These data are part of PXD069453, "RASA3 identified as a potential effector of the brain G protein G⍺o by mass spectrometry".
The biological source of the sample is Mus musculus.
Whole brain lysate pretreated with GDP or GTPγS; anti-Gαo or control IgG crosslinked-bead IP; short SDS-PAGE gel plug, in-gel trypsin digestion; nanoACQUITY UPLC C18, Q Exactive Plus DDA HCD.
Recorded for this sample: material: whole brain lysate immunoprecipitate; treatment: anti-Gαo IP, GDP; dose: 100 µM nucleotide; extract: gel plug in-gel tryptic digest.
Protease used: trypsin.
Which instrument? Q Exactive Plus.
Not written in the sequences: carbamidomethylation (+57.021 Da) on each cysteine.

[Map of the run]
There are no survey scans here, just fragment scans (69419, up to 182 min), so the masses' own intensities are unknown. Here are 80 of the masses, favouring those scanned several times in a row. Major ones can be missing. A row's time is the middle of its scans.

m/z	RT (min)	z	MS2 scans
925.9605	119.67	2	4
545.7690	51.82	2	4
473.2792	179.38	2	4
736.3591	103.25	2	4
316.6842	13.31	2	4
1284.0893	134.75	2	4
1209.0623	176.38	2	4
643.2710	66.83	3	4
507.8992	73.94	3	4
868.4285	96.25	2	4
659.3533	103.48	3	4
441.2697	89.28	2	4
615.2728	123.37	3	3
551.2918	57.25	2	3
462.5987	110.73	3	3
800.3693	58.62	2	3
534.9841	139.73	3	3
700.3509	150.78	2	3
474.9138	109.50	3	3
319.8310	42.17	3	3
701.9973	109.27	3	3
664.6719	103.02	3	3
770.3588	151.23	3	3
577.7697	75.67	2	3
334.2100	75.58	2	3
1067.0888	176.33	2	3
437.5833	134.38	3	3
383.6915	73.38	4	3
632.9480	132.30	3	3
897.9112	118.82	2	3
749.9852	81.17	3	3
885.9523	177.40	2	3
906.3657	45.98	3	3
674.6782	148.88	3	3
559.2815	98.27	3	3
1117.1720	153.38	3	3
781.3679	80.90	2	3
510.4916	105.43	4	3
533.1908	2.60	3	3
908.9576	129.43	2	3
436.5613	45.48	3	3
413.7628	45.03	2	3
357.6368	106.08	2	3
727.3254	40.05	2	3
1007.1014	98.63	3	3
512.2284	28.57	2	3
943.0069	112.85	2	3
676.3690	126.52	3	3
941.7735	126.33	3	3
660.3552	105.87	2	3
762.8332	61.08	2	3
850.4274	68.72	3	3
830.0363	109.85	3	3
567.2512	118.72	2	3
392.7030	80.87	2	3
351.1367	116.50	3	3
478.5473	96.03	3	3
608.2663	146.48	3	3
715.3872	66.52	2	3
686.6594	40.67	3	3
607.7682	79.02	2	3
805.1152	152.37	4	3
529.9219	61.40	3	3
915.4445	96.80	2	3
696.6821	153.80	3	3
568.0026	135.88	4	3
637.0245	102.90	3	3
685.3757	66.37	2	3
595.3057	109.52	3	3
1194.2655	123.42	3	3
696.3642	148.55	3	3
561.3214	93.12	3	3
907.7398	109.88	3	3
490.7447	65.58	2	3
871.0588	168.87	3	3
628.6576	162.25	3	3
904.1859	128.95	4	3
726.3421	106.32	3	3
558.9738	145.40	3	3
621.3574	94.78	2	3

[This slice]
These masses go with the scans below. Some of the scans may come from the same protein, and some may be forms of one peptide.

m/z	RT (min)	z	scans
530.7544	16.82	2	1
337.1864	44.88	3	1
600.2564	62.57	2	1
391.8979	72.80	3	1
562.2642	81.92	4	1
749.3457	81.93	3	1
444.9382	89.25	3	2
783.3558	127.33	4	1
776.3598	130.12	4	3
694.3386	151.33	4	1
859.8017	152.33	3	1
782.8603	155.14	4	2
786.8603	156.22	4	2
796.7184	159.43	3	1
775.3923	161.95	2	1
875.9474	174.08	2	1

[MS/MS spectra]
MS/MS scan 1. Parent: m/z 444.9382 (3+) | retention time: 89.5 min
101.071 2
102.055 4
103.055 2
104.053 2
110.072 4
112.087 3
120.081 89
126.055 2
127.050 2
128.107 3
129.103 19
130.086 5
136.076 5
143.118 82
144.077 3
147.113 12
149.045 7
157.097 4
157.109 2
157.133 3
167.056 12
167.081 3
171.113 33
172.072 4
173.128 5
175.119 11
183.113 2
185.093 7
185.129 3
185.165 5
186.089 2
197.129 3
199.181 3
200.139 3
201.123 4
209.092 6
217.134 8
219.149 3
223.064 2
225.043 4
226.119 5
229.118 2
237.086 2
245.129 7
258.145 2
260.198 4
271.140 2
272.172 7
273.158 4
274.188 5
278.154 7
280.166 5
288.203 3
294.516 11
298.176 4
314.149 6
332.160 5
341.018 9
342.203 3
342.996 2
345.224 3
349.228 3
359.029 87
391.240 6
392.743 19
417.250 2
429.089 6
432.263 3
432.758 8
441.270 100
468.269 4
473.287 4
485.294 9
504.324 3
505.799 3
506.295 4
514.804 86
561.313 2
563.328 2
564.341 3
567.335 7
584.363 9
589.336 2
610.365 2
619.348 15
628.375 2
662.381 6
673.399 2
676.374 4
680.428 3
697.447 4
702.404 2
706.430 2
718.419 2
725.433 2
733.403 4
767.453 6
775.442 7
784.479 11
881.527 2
Candidates, best first: unassigned

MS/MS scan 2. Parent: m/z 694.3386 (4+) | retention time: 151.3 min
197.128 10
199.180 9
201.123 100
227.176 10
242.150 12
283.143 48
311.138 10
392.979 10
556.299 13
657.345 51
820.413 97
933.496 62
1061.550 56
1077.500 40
Candidates, best first:
  SLLDPSPHM(+15.99)YEDAQLQIYTLMHR	strong, 90%
Source protein: Regulator of G-protein signaling 17 (Rgs17, Q9QZB0)
Ions assigned:
  199.180 internal-LL-28
  201.123 b2
  227.176 internal-LL
  242.150 internal-QL
  556.299 y4
  657.345 y5
  820.413 y6
  933.496 y7
  1061.550 y8

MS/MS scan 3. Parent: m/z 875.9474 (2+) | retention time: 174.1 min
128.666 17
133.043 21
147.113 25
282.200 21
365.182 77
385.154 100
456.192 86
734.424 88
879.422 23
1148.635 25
Candidates, best first:
  (-17.03)-QICAFSDVLPVLFMK	strong, 90%
Source protein: Protein AAR2 homolog (Aar2, Q9D2V5)
Ions assigned:
  133.043 imm. C(cam)
  147.113 y1
  385.154 b3
  456.192 b4
  734.424 y6
  1148.635 y10

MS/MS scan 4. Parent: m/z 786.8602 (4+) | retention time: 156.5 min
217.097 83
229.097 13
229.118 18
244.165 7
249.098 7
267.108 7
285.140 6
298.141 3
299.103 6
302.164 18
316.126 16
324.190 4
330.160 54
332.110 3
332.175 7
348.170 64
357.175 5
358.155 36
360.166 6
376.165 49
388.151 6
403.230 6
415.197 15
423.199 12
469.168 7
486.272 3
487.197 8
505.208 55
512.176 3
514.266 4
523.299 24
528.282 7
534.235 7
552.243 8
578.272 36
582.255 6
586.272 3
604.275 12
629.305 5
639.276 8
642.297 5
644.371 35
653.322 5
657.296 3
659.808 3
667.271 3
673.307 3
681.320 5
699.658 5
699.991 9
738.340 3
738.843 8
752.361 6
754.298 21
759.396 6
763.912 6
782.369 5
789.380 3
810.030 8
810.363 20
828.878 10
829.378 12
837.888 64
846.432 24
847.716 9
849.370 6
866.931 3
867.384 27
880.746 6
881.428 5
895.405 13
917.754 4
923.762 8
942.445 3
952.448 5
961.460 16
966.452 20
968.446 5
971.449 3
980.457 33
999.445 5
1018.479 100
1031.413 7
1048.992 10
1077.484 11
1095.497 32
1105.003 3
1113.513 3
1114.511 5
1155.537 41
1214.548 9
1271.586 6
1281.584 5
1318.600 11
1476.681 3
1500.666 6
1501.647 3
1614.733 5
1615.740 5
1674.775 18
Candidates, best first:
  (+42.01)-FWEVISDEHGIDPTGTYHGDSDLQLDR	moderate, 70%
Source protein: Tubulin beta-5 chain (Tubb5, P99024), if the peptide is right
Ions assigned:
  229.118 internal-EV
  249.098 internal-EH-18
  267.108 internal-EH
  332.110 internal-SDE
  348.170 a2
  357.175 internal-DLQ
  358.155 b2-18
  376.165 b2
  403.230 y3
  415.197 internal-WEV
  423.199 internal-HGID
  469.168 internal-SDEH
  487.197 b3-18
  505.208 b3
  514.266 y4-17
  528.282 internal-WEVI
  578.272 y10^2+
  586.272 b4-18
  604.275 b4
  644.371 y5
  657.296 internal-PTGTYH
  659.808 y11^2+
  699.658 y19^3+
  699.991 y19^3+ isotope
  738.843 y13^2+
  759.396 y6
  782.369 precursor-18^4+
  810.030 y22^3+
  810.363 y22^3+ isotope
  828.878 y15-18^2+
  829.378 y15-17^2+
  837.888 y15^2+
  846.432 y7
  847.716 y23^3+
  880.746 y24^3+
  895.405 y16^2+
  923.762 y25^3+
  952.448 b25^3+
  961.460 y8
  971.449 y18-18^2+
  980.457 y18^2+
  1018.479 y9
  1048.992 y19^2+
  1105.003 y20-17^2+
  1113.513 y20^2+
  1155.537 y10
  1214.548 y22^2+
  1318.600 y11
  1476.681 y13
  1674.775 y15

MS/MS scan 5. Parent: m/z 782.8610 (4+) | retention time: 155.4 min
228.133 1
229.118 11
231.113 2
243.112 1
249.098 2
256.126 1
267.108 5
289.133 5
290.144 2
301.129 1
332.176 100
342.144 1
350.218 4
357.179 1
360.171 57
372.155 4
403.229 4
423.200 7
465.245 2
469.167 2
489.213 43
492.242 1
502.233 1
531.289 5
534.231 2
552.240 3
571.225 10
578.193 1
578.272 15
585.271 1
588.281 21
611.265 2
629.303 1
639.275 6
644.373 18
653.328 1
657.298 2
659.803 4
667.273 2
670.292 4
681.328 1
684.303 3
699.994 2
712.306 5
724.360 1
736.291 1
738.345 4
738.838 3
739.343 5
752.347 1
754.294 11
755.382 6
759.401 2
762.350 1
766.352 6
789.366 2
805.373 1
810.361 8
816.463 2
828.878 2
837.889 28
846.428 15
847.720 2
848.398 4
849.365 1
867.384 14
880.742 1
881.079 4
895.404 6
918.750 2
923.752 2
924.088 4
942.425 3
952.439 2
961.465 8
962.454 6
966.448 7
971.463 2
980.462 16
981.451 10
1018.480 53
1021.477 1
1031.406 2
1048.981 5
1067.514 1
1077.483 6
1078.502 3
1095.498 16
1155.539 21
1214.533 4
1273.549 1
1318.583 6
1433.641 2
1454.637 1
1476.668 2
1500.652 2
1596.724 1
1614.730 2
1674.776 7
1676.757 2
Candidates, best first:
  (+26.02)-FWEVISDEHGIDPTGTYHGDSDLQLDR	strong, 90%
Source protein: Tubulin beta-5 chain (Tubb5, P99024)
Ions assigned:
  229.118 internal-EV
  249.098 internal-EH-18
  267.108 internal-EH
  290.144 y2
  301.129 internal-YH
  332.176 a2
  357.179 internal-DLQ
  360.171 b2
  403.229 y3
  423.200 internal-HGID
  469.167 internal-SDEH
  489.213 b3
  531.289 y4
  578.272 y10^2+
  585.271 b9^2+
  588.281 b4
  644.373 y5
  657.298 internal-PTGTYH
  659.803 y11^2+
  738.838 y13^2+
  739.343 y13^2+ isotope
  759.401 y6
  789.366 y14^2+
  828.878 y15-18^2+
  837.889 y15^2+
  846.428 y7
  847.720 y23^3+
  880.742 y24^3+
  881.079 y24^3+ isotope
  895.404 y16^2+
  923.752 y25^3+
  924.088 y25^3+ isotope
  961.465 y8
  980.462 y18^2+
  1018.480 y9
  1048.981 y19^2+
  1155.539 y10
  1214.533 y22^2+
  1476.668 y13
  1674.776 y15

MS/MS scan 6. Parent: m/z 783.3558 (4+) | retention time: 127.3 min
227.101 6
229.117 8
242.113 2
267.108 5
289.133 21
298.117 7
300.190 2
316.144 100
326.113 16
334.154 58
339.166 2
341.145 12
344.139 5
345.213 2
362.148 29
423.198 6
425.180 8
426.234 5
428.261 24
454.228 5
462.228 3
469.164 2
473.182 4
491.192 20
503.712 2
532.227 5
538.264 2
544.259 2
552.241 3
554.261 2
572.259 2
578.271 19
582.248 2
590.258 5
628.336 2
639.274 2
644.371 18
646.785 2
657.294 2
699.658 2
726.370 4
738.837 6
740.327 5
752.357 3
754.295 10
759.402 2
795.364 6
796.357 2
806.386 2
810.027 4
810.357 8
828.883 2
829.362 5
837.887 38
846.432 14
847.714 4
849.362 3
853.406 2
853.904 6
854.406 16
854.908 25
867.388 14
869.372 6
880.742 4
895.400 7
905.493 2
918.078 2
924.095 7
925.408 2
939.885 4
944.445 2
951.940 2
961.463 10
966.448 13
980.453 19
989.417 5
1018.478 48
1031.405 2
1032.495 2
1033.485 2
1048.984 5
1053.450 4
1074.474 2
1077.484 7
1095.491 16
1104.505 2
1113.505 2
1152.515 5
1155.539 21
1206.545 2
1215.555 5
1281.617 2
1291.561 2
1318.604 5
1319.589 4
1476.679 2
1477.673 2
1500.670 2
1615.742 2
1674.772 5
Relative to scan 5, the neutral mass is about 1.98 Da heavier. Shared peaks include that scan's y13^2+, y15, y15^2+, y16^2+, y18^2+, y19^2+, y23^3+ and y24^3+. Shifted by that mass: scan 5's b2 to 362.148, b3 to 491.192, b4 to 590.258.
Candidates, best first:
  (+27.99)-FWEVISDEHGIDPTGTYHGDSDLQLDR	moderate, 65%
Source protein: Tubulin beta-5 chain (Tubb5, P99024), if the peptide is right
Ions assigned:
  229.117 internal-EV
  267.108 internal-EH
  300.190 internal-VIS
  334.154 a2
  344.139 b2-18
  362.148 b2
  423.198 internal-HGID
  469.164 internal-SDEH
  473.182 b3-18
  491.192 b3
  578.271 y10^2+
  590.258 b4
  644.371 y5
  657.294 internal-PTGTYH
  699.658 y19^3+
  738.837 y13^2+
  759.402 y6
  810.027 y22^3+
  810.357 y22^3+ isotope
  828.883 y15-18^2+
  837.887 y15^2+
  846.432 y7
  847.714 y23^3+
  880.742 y24^3+
  895.400 y16^2+
  951.940 y17^2+
  961.463 y8
  980.453 y18^2+
  1018.478 y9
  1048.984 y19^2+
  1104.505 y20-18^2+
  1113.505 y20^2+
  1155.539 y10
  1291.561 b23-18^2+
  1318.604 y11
  1476.679 y13
  1477.673 y13 isotope
  1674.772 y15

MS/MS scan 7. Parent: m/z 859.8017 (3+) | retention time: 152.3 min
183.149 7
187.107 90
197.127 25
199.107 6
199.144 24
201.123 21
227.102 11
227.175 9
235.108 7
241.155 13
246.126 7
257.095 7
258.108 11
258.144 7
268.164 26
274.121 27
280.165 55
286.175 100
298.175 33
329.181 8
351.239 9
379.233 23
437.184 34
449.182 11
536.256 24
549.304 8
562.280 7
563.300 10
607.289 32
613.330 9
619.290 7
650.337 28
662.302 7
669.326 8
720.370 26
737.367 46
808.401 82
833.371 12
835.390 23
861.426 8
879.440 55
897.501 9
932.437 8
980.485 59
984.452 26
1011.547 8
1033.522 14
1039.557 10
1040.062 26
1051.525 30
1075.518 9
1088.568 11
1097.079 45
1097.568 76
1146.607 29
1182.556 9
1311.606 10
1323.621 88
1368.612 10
Candidates, best first:
  SVVVNGIDLLENVPPRTEN(+0.98)ELLR	very weak, 35%
Source protein: Coronin-2B (Coro2b, Q8BH44), if the peptide is right
Ions assigned:
  187.107 b2
  268.164 b3-18
  286.175 b3
  613.330 y10^2+
  897.501 b9
  1011.547 y17^2+
  1040.062 y18^2+
  1088.568 y19-17^2+
  1097.079 y19^2+
  1146.607 y20^2+

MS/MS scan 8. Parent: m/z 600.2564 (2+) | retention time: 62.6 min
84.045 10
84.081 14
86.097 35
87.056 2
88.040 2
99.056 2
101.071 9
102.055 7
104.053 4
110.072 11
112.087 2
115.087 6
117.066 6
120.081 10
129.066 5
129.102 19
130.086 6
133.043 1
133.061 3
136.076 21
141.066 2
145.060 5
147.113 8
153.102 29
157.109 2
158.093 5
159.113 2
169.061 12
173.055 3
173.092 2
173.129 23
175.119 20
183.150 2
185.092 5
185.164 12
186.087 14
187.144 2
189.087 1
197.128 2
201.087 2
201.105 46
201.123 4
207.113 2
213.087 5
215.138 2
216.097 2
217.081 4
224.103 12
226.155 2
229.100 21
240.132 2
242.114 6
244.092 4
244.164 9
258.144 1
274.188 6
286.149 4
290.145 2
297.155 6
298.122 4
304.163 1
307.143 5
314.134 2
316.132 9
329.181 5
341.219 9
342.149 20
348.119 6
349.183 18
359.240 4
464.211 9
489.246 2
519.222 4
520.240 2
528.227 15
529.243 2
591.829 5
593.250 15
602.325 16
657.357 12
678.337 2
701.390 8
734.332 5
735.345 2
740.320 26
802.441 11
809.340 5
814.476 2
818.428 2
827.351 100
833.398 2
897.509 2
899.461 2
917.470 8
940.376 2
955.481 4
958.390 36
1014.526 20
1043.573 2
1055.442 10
Candidates, best first:
  GSPMSFEDSSR	very strong, 99%
Source protein: Ubiquitin-protein ligase E3C (Ube3c, Q80U95)
Ions assigned:
  84.045 imm. E-18
  88.040 imm. D
  102.055 imm. E
  104.053 imm. M
  112.087 imm. R-17
  117.066 a2
  120.081 imm. F
  145.060 b2
  157.109 y1-18
  158.093 y1-17
  175.119 y1
  224.103 b3-18
  242.114 b3
  298.122 internal-SPM-18
  316.132 internal-SPM
  349.183 y3
  464.211 y4
  519.222 y9-18^2+
  528.227 y9^2+
  593.250 y5
  740.320 y6
  809.340 y7-18
  827.351 y7
  940.376 y8-18
  958.390 y8
  1055.442 y9

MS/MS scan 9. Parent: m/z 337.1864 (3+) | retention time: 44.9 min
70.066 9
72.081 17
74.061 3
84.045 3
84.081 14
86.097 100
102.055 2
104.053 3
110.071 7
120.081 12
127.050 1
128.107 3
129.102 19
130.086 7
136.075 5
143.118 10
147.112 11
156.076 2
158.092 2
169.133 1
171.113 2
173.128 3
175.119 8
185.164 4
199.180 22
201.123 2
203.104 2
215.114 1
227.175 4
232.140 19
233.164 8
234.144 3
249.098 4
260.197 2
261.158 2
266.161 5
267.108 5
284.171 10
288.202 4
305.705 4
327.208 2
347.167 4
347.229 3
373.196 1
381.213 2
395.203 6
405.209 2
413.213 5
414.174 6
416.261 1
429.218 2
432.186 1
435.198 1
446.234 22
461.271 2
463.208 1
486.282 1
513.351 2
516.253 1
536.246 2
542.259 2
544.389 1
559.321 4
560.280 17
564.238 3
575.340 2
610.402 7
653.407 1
Candidates, best first:
  RGASGSIFSK	strong, 95%
Source protein: Serine/threonine-protein kinase MARK2 (Mark2, Q05512)
Ions assigned:
  74.061 y1^2+
  84.081 imm. K-17
  86.097 imm. L/I
  120.081 imm. F
  129.102 y1-18
  130.086 y1-17
  147.112 y1
  215.114 b5^2+
  234.144 y2
  381.213 y3
  429.218 b5
  516.253 b6

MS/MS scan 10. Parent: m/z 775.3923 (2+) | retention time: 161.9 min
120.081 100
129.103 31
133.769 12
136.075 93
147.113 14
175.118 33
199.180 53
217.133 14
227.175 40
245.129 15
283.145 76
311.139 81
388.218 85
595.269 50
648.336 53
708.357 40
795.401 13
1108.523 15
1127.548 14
Candidates, best first:
  FYLLSMFPYPSGK	strong, 90%
Source protein: Probable leucine--tRNA ligase, mitochondrial (Lars2, Q8VDC0)
Ions assigned:
  120.081 imm. F
  129.103 y1-18
  136.075 imm. Y
  147.113 y1
  199.180 internal-LL-28
  217.133 internal-FP-28
  227.175 internal-LL
  245.129 internal-FP
  283.145 a2
  311.139 b2
  388.218 y4
  648.336 y6
  795.401 y7

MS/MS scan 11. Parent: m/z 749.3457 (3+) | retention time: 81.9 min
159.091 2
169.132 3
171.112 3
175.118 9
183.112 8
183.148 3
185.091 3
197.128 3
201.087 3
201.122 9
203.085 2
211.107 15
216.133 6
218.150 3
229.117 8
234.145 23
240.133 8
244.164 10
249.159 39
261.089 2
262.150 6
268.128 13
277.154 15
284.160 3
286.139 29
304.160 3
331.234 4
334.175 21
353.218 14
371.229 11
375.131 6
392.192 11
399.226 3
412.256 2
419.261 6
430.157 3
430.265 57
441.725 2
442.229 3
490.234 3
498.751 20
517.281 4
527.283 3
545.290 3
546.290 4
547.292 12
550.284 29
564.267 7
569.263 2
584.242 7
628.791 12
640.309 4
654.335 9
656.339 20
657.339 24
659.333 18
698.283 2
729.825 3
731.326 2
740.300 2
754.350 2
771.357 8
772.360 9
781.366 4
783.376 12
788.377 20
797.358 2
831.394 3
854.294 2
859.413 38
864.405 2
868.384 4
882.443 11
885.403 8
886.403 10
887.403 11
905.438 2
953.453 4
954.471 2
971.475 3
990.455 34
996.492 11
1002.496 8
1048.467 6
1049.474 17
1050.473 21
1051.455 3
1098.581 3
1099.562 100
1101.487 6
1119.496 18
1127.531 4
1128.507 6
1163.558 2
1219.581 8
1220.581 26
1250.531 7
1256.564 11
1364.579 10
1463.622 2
Candidates, best first:
  KAVSMHEVNMEMAENDPVSK	very strong, 99%
Source protein: Sodium/calcium exchanger 1 (Slc8a1, P70414)
Ions assigned:
  183.112 b2-17
  216.133 y2-18
  234.145 y2
  284.160 internal-PVS
  375.131 internal-NME
  392.192 b7^2+
  412.256 y4-18
  430.157 internal-AEND
  430.265 y4
  441.725 b8^2+
  490.234 b9-17^2+
  498.751 b9^2+
  517.281 b5
  527.283 y5-18
  545.290 y5
  564.267 b10^2+
  628.791 b11^2+
  654.335 b6
  659.333 y6
  729.825 b13^2+
  771.357 y7-17
  783.376 b7
  788.377 y7
  859.413 y8
  882.443 b8
  990.455 y9
  996.492 b9
  1050.473 b19^2+
  1101.487 y10-18
  1119.496 y10
  1127.531 b10
  1250.531 y11
  1256.564 b11
  1364.579 y12
  1463.622 y13

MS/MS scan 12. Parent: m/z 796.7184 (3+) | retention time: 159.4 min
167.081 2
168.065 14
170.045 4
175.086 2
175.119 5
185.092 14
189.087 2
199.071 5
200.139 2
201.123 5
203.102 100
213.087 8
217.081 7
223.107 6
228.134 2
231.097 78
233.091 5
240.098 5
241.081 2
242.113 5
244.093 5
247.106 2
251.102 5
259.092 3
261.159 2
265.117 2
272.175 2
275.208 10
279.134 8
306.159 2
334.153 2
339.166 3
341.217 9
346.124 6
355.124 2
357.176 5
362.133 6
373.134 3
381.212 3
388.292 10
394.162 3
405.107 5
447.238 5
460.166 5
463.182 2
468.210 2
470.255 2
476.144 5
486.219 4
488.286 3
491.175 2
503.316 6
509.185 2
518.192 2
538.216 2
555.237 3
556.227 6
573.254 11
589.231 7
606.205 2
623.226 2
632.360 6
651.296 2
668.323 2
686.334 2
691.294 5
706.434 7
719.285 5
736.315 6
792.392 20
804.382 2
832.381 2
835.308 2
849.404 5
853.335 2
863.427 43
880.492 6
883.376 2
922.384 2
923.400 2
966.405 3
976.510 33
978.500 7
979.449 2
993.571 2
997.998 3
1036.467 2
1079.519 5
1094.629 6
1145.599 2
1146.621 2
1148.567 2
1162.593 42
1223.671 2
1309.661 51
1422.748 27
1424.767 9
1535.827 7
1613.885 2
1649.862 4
Candidates, best first:
  TEYSEENLLFWLACEDLKK	very strong, 99%
Source protein: Regulator of G-protein signaling 17 (Rgs17, Q9QZB0)
Ions assigned:
  189.087 internal-SE-28
  199.071 internal-SE-18
  200.139 internal-NL-28
  203.102 a2
  213.087 b2-18
  217.081 internal-SE
  223.107 internal-YS-28
  228.134 internal-NL
  231.097 b2
  233.091 internal-YS-18
  241.081 internal-EE-18
  244.093 internal-EN
  251.102 internal-YS
  259.092 internal-EE
  261.159 internal-LF
  275.208 y2
  306.159 internal-FW-28
  334.153 internal-FW
  339.166 internal-ENL-18
  341.217 internal-NLL
  346.124 internal-SEE
  355.124 internal-EEN-18
  357.176 internal-ENL
  373.134 internal-EEN
  388.292 y3
  394.162 b3
  405.107 internal-CED
  447.238 internal-LFW
  460.166 internal-SEEN
  463.182 b4-18
  476.144 internal-ACED
  486.219 internal-EENL
  488.286 internal-NLLF
  503.316 y4
  509.185 internal-EYSE
  518.192 internal-CEDL
  632.360 y5
  792.392 y6
  835.308 b7-18
  863.427 y7
  966.405 b8
  976.510 y8
  997.998 y16^2+
  1079.519 y17^2+
  1162.593 y9
  1309.661 y10
  1422.748 y11
  1535.827 y12
  1649.862 y13

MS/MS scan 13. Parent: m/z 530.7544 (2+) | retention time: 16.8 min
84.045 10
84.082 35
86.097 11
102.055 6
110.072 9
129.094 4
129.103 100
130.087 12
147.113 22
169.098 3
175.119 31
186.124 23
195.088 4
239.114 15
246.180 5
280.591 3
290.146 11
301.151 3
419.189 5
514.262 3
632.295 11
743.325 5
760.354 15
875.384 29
Candidates, best first:
  GKDQNVEDR	very strong, 99%
Source protein: Jouberin (Ahi1, Q8K3E5)
Ions assigned:
  84.045 imm. E-18
  84.082 imm. K-17
  102.055 imm. E
  169.098 b2-17
  175.119 y1
  186.124 b2
  290.146 y2
  301.151 b3
  419.189 y3
  632.295 y5
  743.325 y6-17
  760.354 y6
  875.384 y7

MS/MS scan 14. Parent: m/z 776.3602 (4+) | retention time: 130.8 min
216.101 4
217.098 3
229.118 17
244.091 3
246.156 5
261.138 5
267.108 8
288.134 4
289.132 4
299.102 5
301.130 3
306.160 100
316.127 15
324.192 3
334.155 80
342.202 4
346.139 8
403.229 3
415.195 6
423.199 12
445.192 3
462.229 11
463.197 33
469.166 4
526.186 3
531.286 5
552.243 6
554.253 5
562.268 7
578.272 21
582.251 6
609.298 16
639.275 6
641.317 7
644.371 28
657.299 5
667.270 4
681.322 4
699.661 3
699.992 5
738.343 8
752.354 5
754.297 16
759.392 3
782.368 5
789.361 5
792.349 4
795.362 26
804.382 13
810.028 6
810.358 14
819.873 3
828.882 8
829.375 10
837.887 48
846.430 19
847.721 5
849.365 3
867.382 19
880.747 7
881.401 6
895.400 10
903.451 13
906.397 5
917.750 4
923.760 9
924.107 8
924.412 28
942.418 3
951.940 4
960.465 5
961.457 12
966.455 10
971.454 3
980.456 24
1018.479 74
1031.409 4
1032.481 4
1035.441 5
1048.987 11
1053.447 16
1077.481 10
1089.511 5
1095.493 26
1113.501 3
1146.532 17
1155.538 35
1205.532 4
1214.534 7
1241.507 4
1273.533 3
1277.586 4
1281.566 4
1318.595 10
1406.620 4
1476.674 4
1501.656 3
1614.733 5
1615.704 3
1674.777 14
Relative to scan 5, the neutral mass is about 26.00 Da lighter. The peaks in common include scan 5's y15^2+, y16^2+, y18^2+, y19^2+, y22^2+, y23^3+, y24^3+ and y25^3+. Moved by the same mass: that scan's b4 to 562.268.
Candidates, best first:
  FWEVISDEHGIDPTGTYHGDSDLQLDR	very strong, 99%
Source protein: Tubulin beta-5 chain (Tubb5, P99024)
Ions assigned:
  229.118 internal-EV
  267.108 internal-EH
  288.134 internal-WE-28
  301.130 internal-YH
  306.160 a2
  316.127 internal-WE
  324.192 internal-EVI-18
  334.155 b2
  342.202 internal-EVI
  403.229 y3
  415.195 internal-WEV
  423.199 internal-HGID
  445.192 b3-18
  463.197 b3
  469.166 internal-SDEH
  531.286 y4
  562.268 b4
  578.272 y10^2+
  644.371 y5
  657.299 internal-PTGTYH
  699.661 y19^3+
  699.992 y19^3+ isotope
  759.392 y6
  789.361 y14^2+
  810.028 y22^3+
  810.358 y22^3+ isotope
  828.882 y15-18^2+
  829.375 y15-17^2+
  837.887 y15^2+
  846.430 y7
  847.721 y23^3+
  880.747 y24^3+
  895.400 y16^2+
  923.760 y25^3+
  951.940 y17^2+
  961.457 y8
  971.454 y18-18^2+
  980.456 y18^2+
  1018.479 y9
  1048.987 y19^2+
  1113.501 y20^2+
  1155.538 y10
  1205.532 y22-18^2+
  1214.534 y22^2+
  1318.595 y11
  1476.674 y13
  1674.777 y15

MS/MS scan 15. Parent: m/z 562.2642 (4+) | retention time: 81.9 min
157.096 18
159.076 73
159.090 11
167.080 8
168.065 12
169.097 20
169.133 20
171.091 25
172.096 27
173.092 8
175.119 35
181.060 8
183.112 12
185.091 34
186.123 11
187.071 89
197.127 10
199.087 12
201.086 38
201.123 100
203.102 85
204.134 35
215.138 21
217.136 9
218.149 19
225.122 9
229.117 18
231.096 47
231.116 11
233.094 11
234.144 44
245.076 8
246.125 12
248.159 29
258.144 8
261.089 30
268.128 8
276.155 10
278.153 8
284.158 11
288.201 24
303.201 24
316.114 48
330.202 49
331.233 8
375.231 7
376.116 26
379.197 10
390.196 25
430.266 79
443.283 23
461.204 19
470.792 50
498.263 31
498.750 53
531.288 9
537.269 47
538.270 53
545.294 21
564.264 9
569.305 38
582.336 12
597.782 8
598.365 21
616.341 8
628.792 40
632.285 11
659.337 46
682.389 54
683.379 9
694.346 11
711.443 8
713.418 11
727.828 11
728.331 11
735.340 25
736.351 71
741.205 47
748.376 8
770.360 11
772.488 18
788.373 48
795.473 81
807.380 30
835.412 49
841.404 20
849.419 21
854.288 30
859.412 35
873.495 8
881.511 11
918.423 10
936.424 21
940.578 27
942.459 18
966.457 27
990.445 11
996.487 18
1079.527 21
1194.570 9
Same neutral mass as scan 11, in a different charge state and at about the same time. The peaks in common include that scan's b11^2+, y2, y4, y5, y6, y7, y8 and y9.
Candidates, best first:
  KAVSMHEVNMEMAENDPVSK	strong, 90%
Source protein: Sodium/calcium exchanger 1 (Slc8a1, P70414)
Ions assigned:
  183.112 b2-17
  234.144 y2
  430.266 y4
  498.750 b9^2+
  545.294 y5
  564.264 b10^2+
  628.792 b11^2+
  659.337 y6
  770.360 y7-18
  788.373 y7
  841.404 y8-18
  859.412 y8
  990.445 y9
  996.487 b9

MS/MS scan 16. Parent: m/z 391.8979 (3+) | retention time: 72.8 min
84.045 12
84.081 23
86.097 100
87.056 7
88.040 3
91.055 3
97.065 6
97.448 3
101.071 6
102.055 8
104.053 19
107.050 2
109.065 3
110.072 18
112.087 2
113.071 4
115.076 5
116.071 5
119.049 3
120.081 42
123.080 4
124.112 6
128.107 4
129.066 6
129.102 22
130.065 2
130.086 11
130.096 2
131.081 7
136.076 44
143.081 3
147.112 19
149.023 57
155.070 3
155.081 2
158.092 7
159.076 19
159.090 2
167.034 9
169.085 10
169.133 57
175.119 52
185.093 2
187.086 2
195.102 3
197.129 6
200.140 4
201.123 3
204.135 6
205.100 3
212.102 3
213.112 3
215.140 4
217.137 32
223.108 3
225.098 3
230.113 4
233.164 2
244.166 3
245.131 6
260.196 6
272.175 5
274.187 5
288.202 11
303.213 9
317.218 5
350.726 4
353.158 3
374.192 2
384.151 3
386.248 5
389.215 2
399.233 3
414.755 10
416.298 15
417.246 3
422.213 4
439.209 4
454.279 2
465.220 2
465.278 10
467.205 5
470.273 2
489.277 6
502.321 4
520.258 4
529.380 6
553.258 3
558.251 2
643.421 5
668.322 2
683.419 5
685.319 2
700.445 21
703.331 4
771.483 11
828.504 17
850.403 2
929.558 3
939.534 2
Candidates, best first:
  LMTGAGNILKR	very strong, 99%
Source protein: Sodium/calcium exchanger 1 (Slc8a1, P70414)
Ions assigned:
  84.081 imm. K-17
  86.097 imm. L/I
  87.056 imm. N
  104.053 imm. M
  112.087 imm. R-17
  158.092 y1-17
  175.119 y1
  200.140 y3-17^2+
  212.102 internal-TGA-18
  217.137 a2
  230.113 internal-TGA
  245.131 b2
  303.213 y2
  350.726 y6^2+
  386.248 y7^2+
  414.755 y8^2+
  416.298 y3
  465.278 y9^2+
  529.380 y4
  643.421 y5
  683.419 y6-17
  700.445 y6
  771.483 y7
  828.504 y8
  929.558 y9

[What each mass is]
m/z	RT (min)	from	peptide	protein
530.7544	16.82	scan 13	GKDQNVEDR	Ahi1
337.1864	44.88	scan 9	RGASGSIFSK	Mark2
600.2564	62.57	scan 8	GSPMSFEDSSR	Ube3c
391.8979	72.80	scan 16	LMTGAGNILKR	Slc8a1
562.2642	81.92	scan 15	KAVSMHEVNMEMAENDPVSK	Slc8a1
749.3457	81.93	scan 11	KAVSMHEVNMEMAENDPVSK	Slc8a1
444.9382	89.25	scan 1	no label	-
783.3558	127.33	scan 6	(+27.99)-FWEVISDEHGIDPTGTYHGDSDLQLDR (uncertain)	Tubb5, if the peptide is right
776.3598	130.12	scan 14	FWEVISDEHGIDPTGTYHGDSDLQLDR	Tubb5
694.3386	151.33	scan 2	SLLDPSPHM(+15.99)YEDAQLQIYTLMHR	Rgs17
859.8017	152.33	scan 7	SVVVNGIDLLENVPPRTEN(+0.98)ELLR (only a guess)	Coro2b, if the peptide is right
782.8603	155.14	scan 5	(+26.02)-FWEVISDEHGIDPTGTYHGDSDLQLDR	Tubb5
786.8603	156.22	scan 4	(+42.01)-FWEVISDEHGIDPTGTYHGDSDLQLDR (uncertain)	Tubb5, if the peptide is right
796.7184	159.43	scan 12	TEYSEENLLFWLACEDLKK	Rgs17
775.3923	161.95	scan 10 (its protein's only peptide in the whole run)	FYLLSMFPYPSGK	Lars2 (rests on one peptide)
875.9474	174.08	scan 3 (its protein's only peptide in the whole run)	(-17.03)-QICAFSDVLPVLFMK	Aar2 (rests on one peptide)

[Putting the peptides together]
- Scans 2 and 12: 2 peptides of Regulator of G-protein signaling 17 (Rgs17, Q9QZB0). These scans cover residues 104-122 and 162-184 of its 210 residues.
- Scans 11, 15 and 16: 2 peptides of Sodium/calcium exchanger 1 (Slc8a1, P70414). These scans cover residues 368-378 and 386-405 of its 970 residues.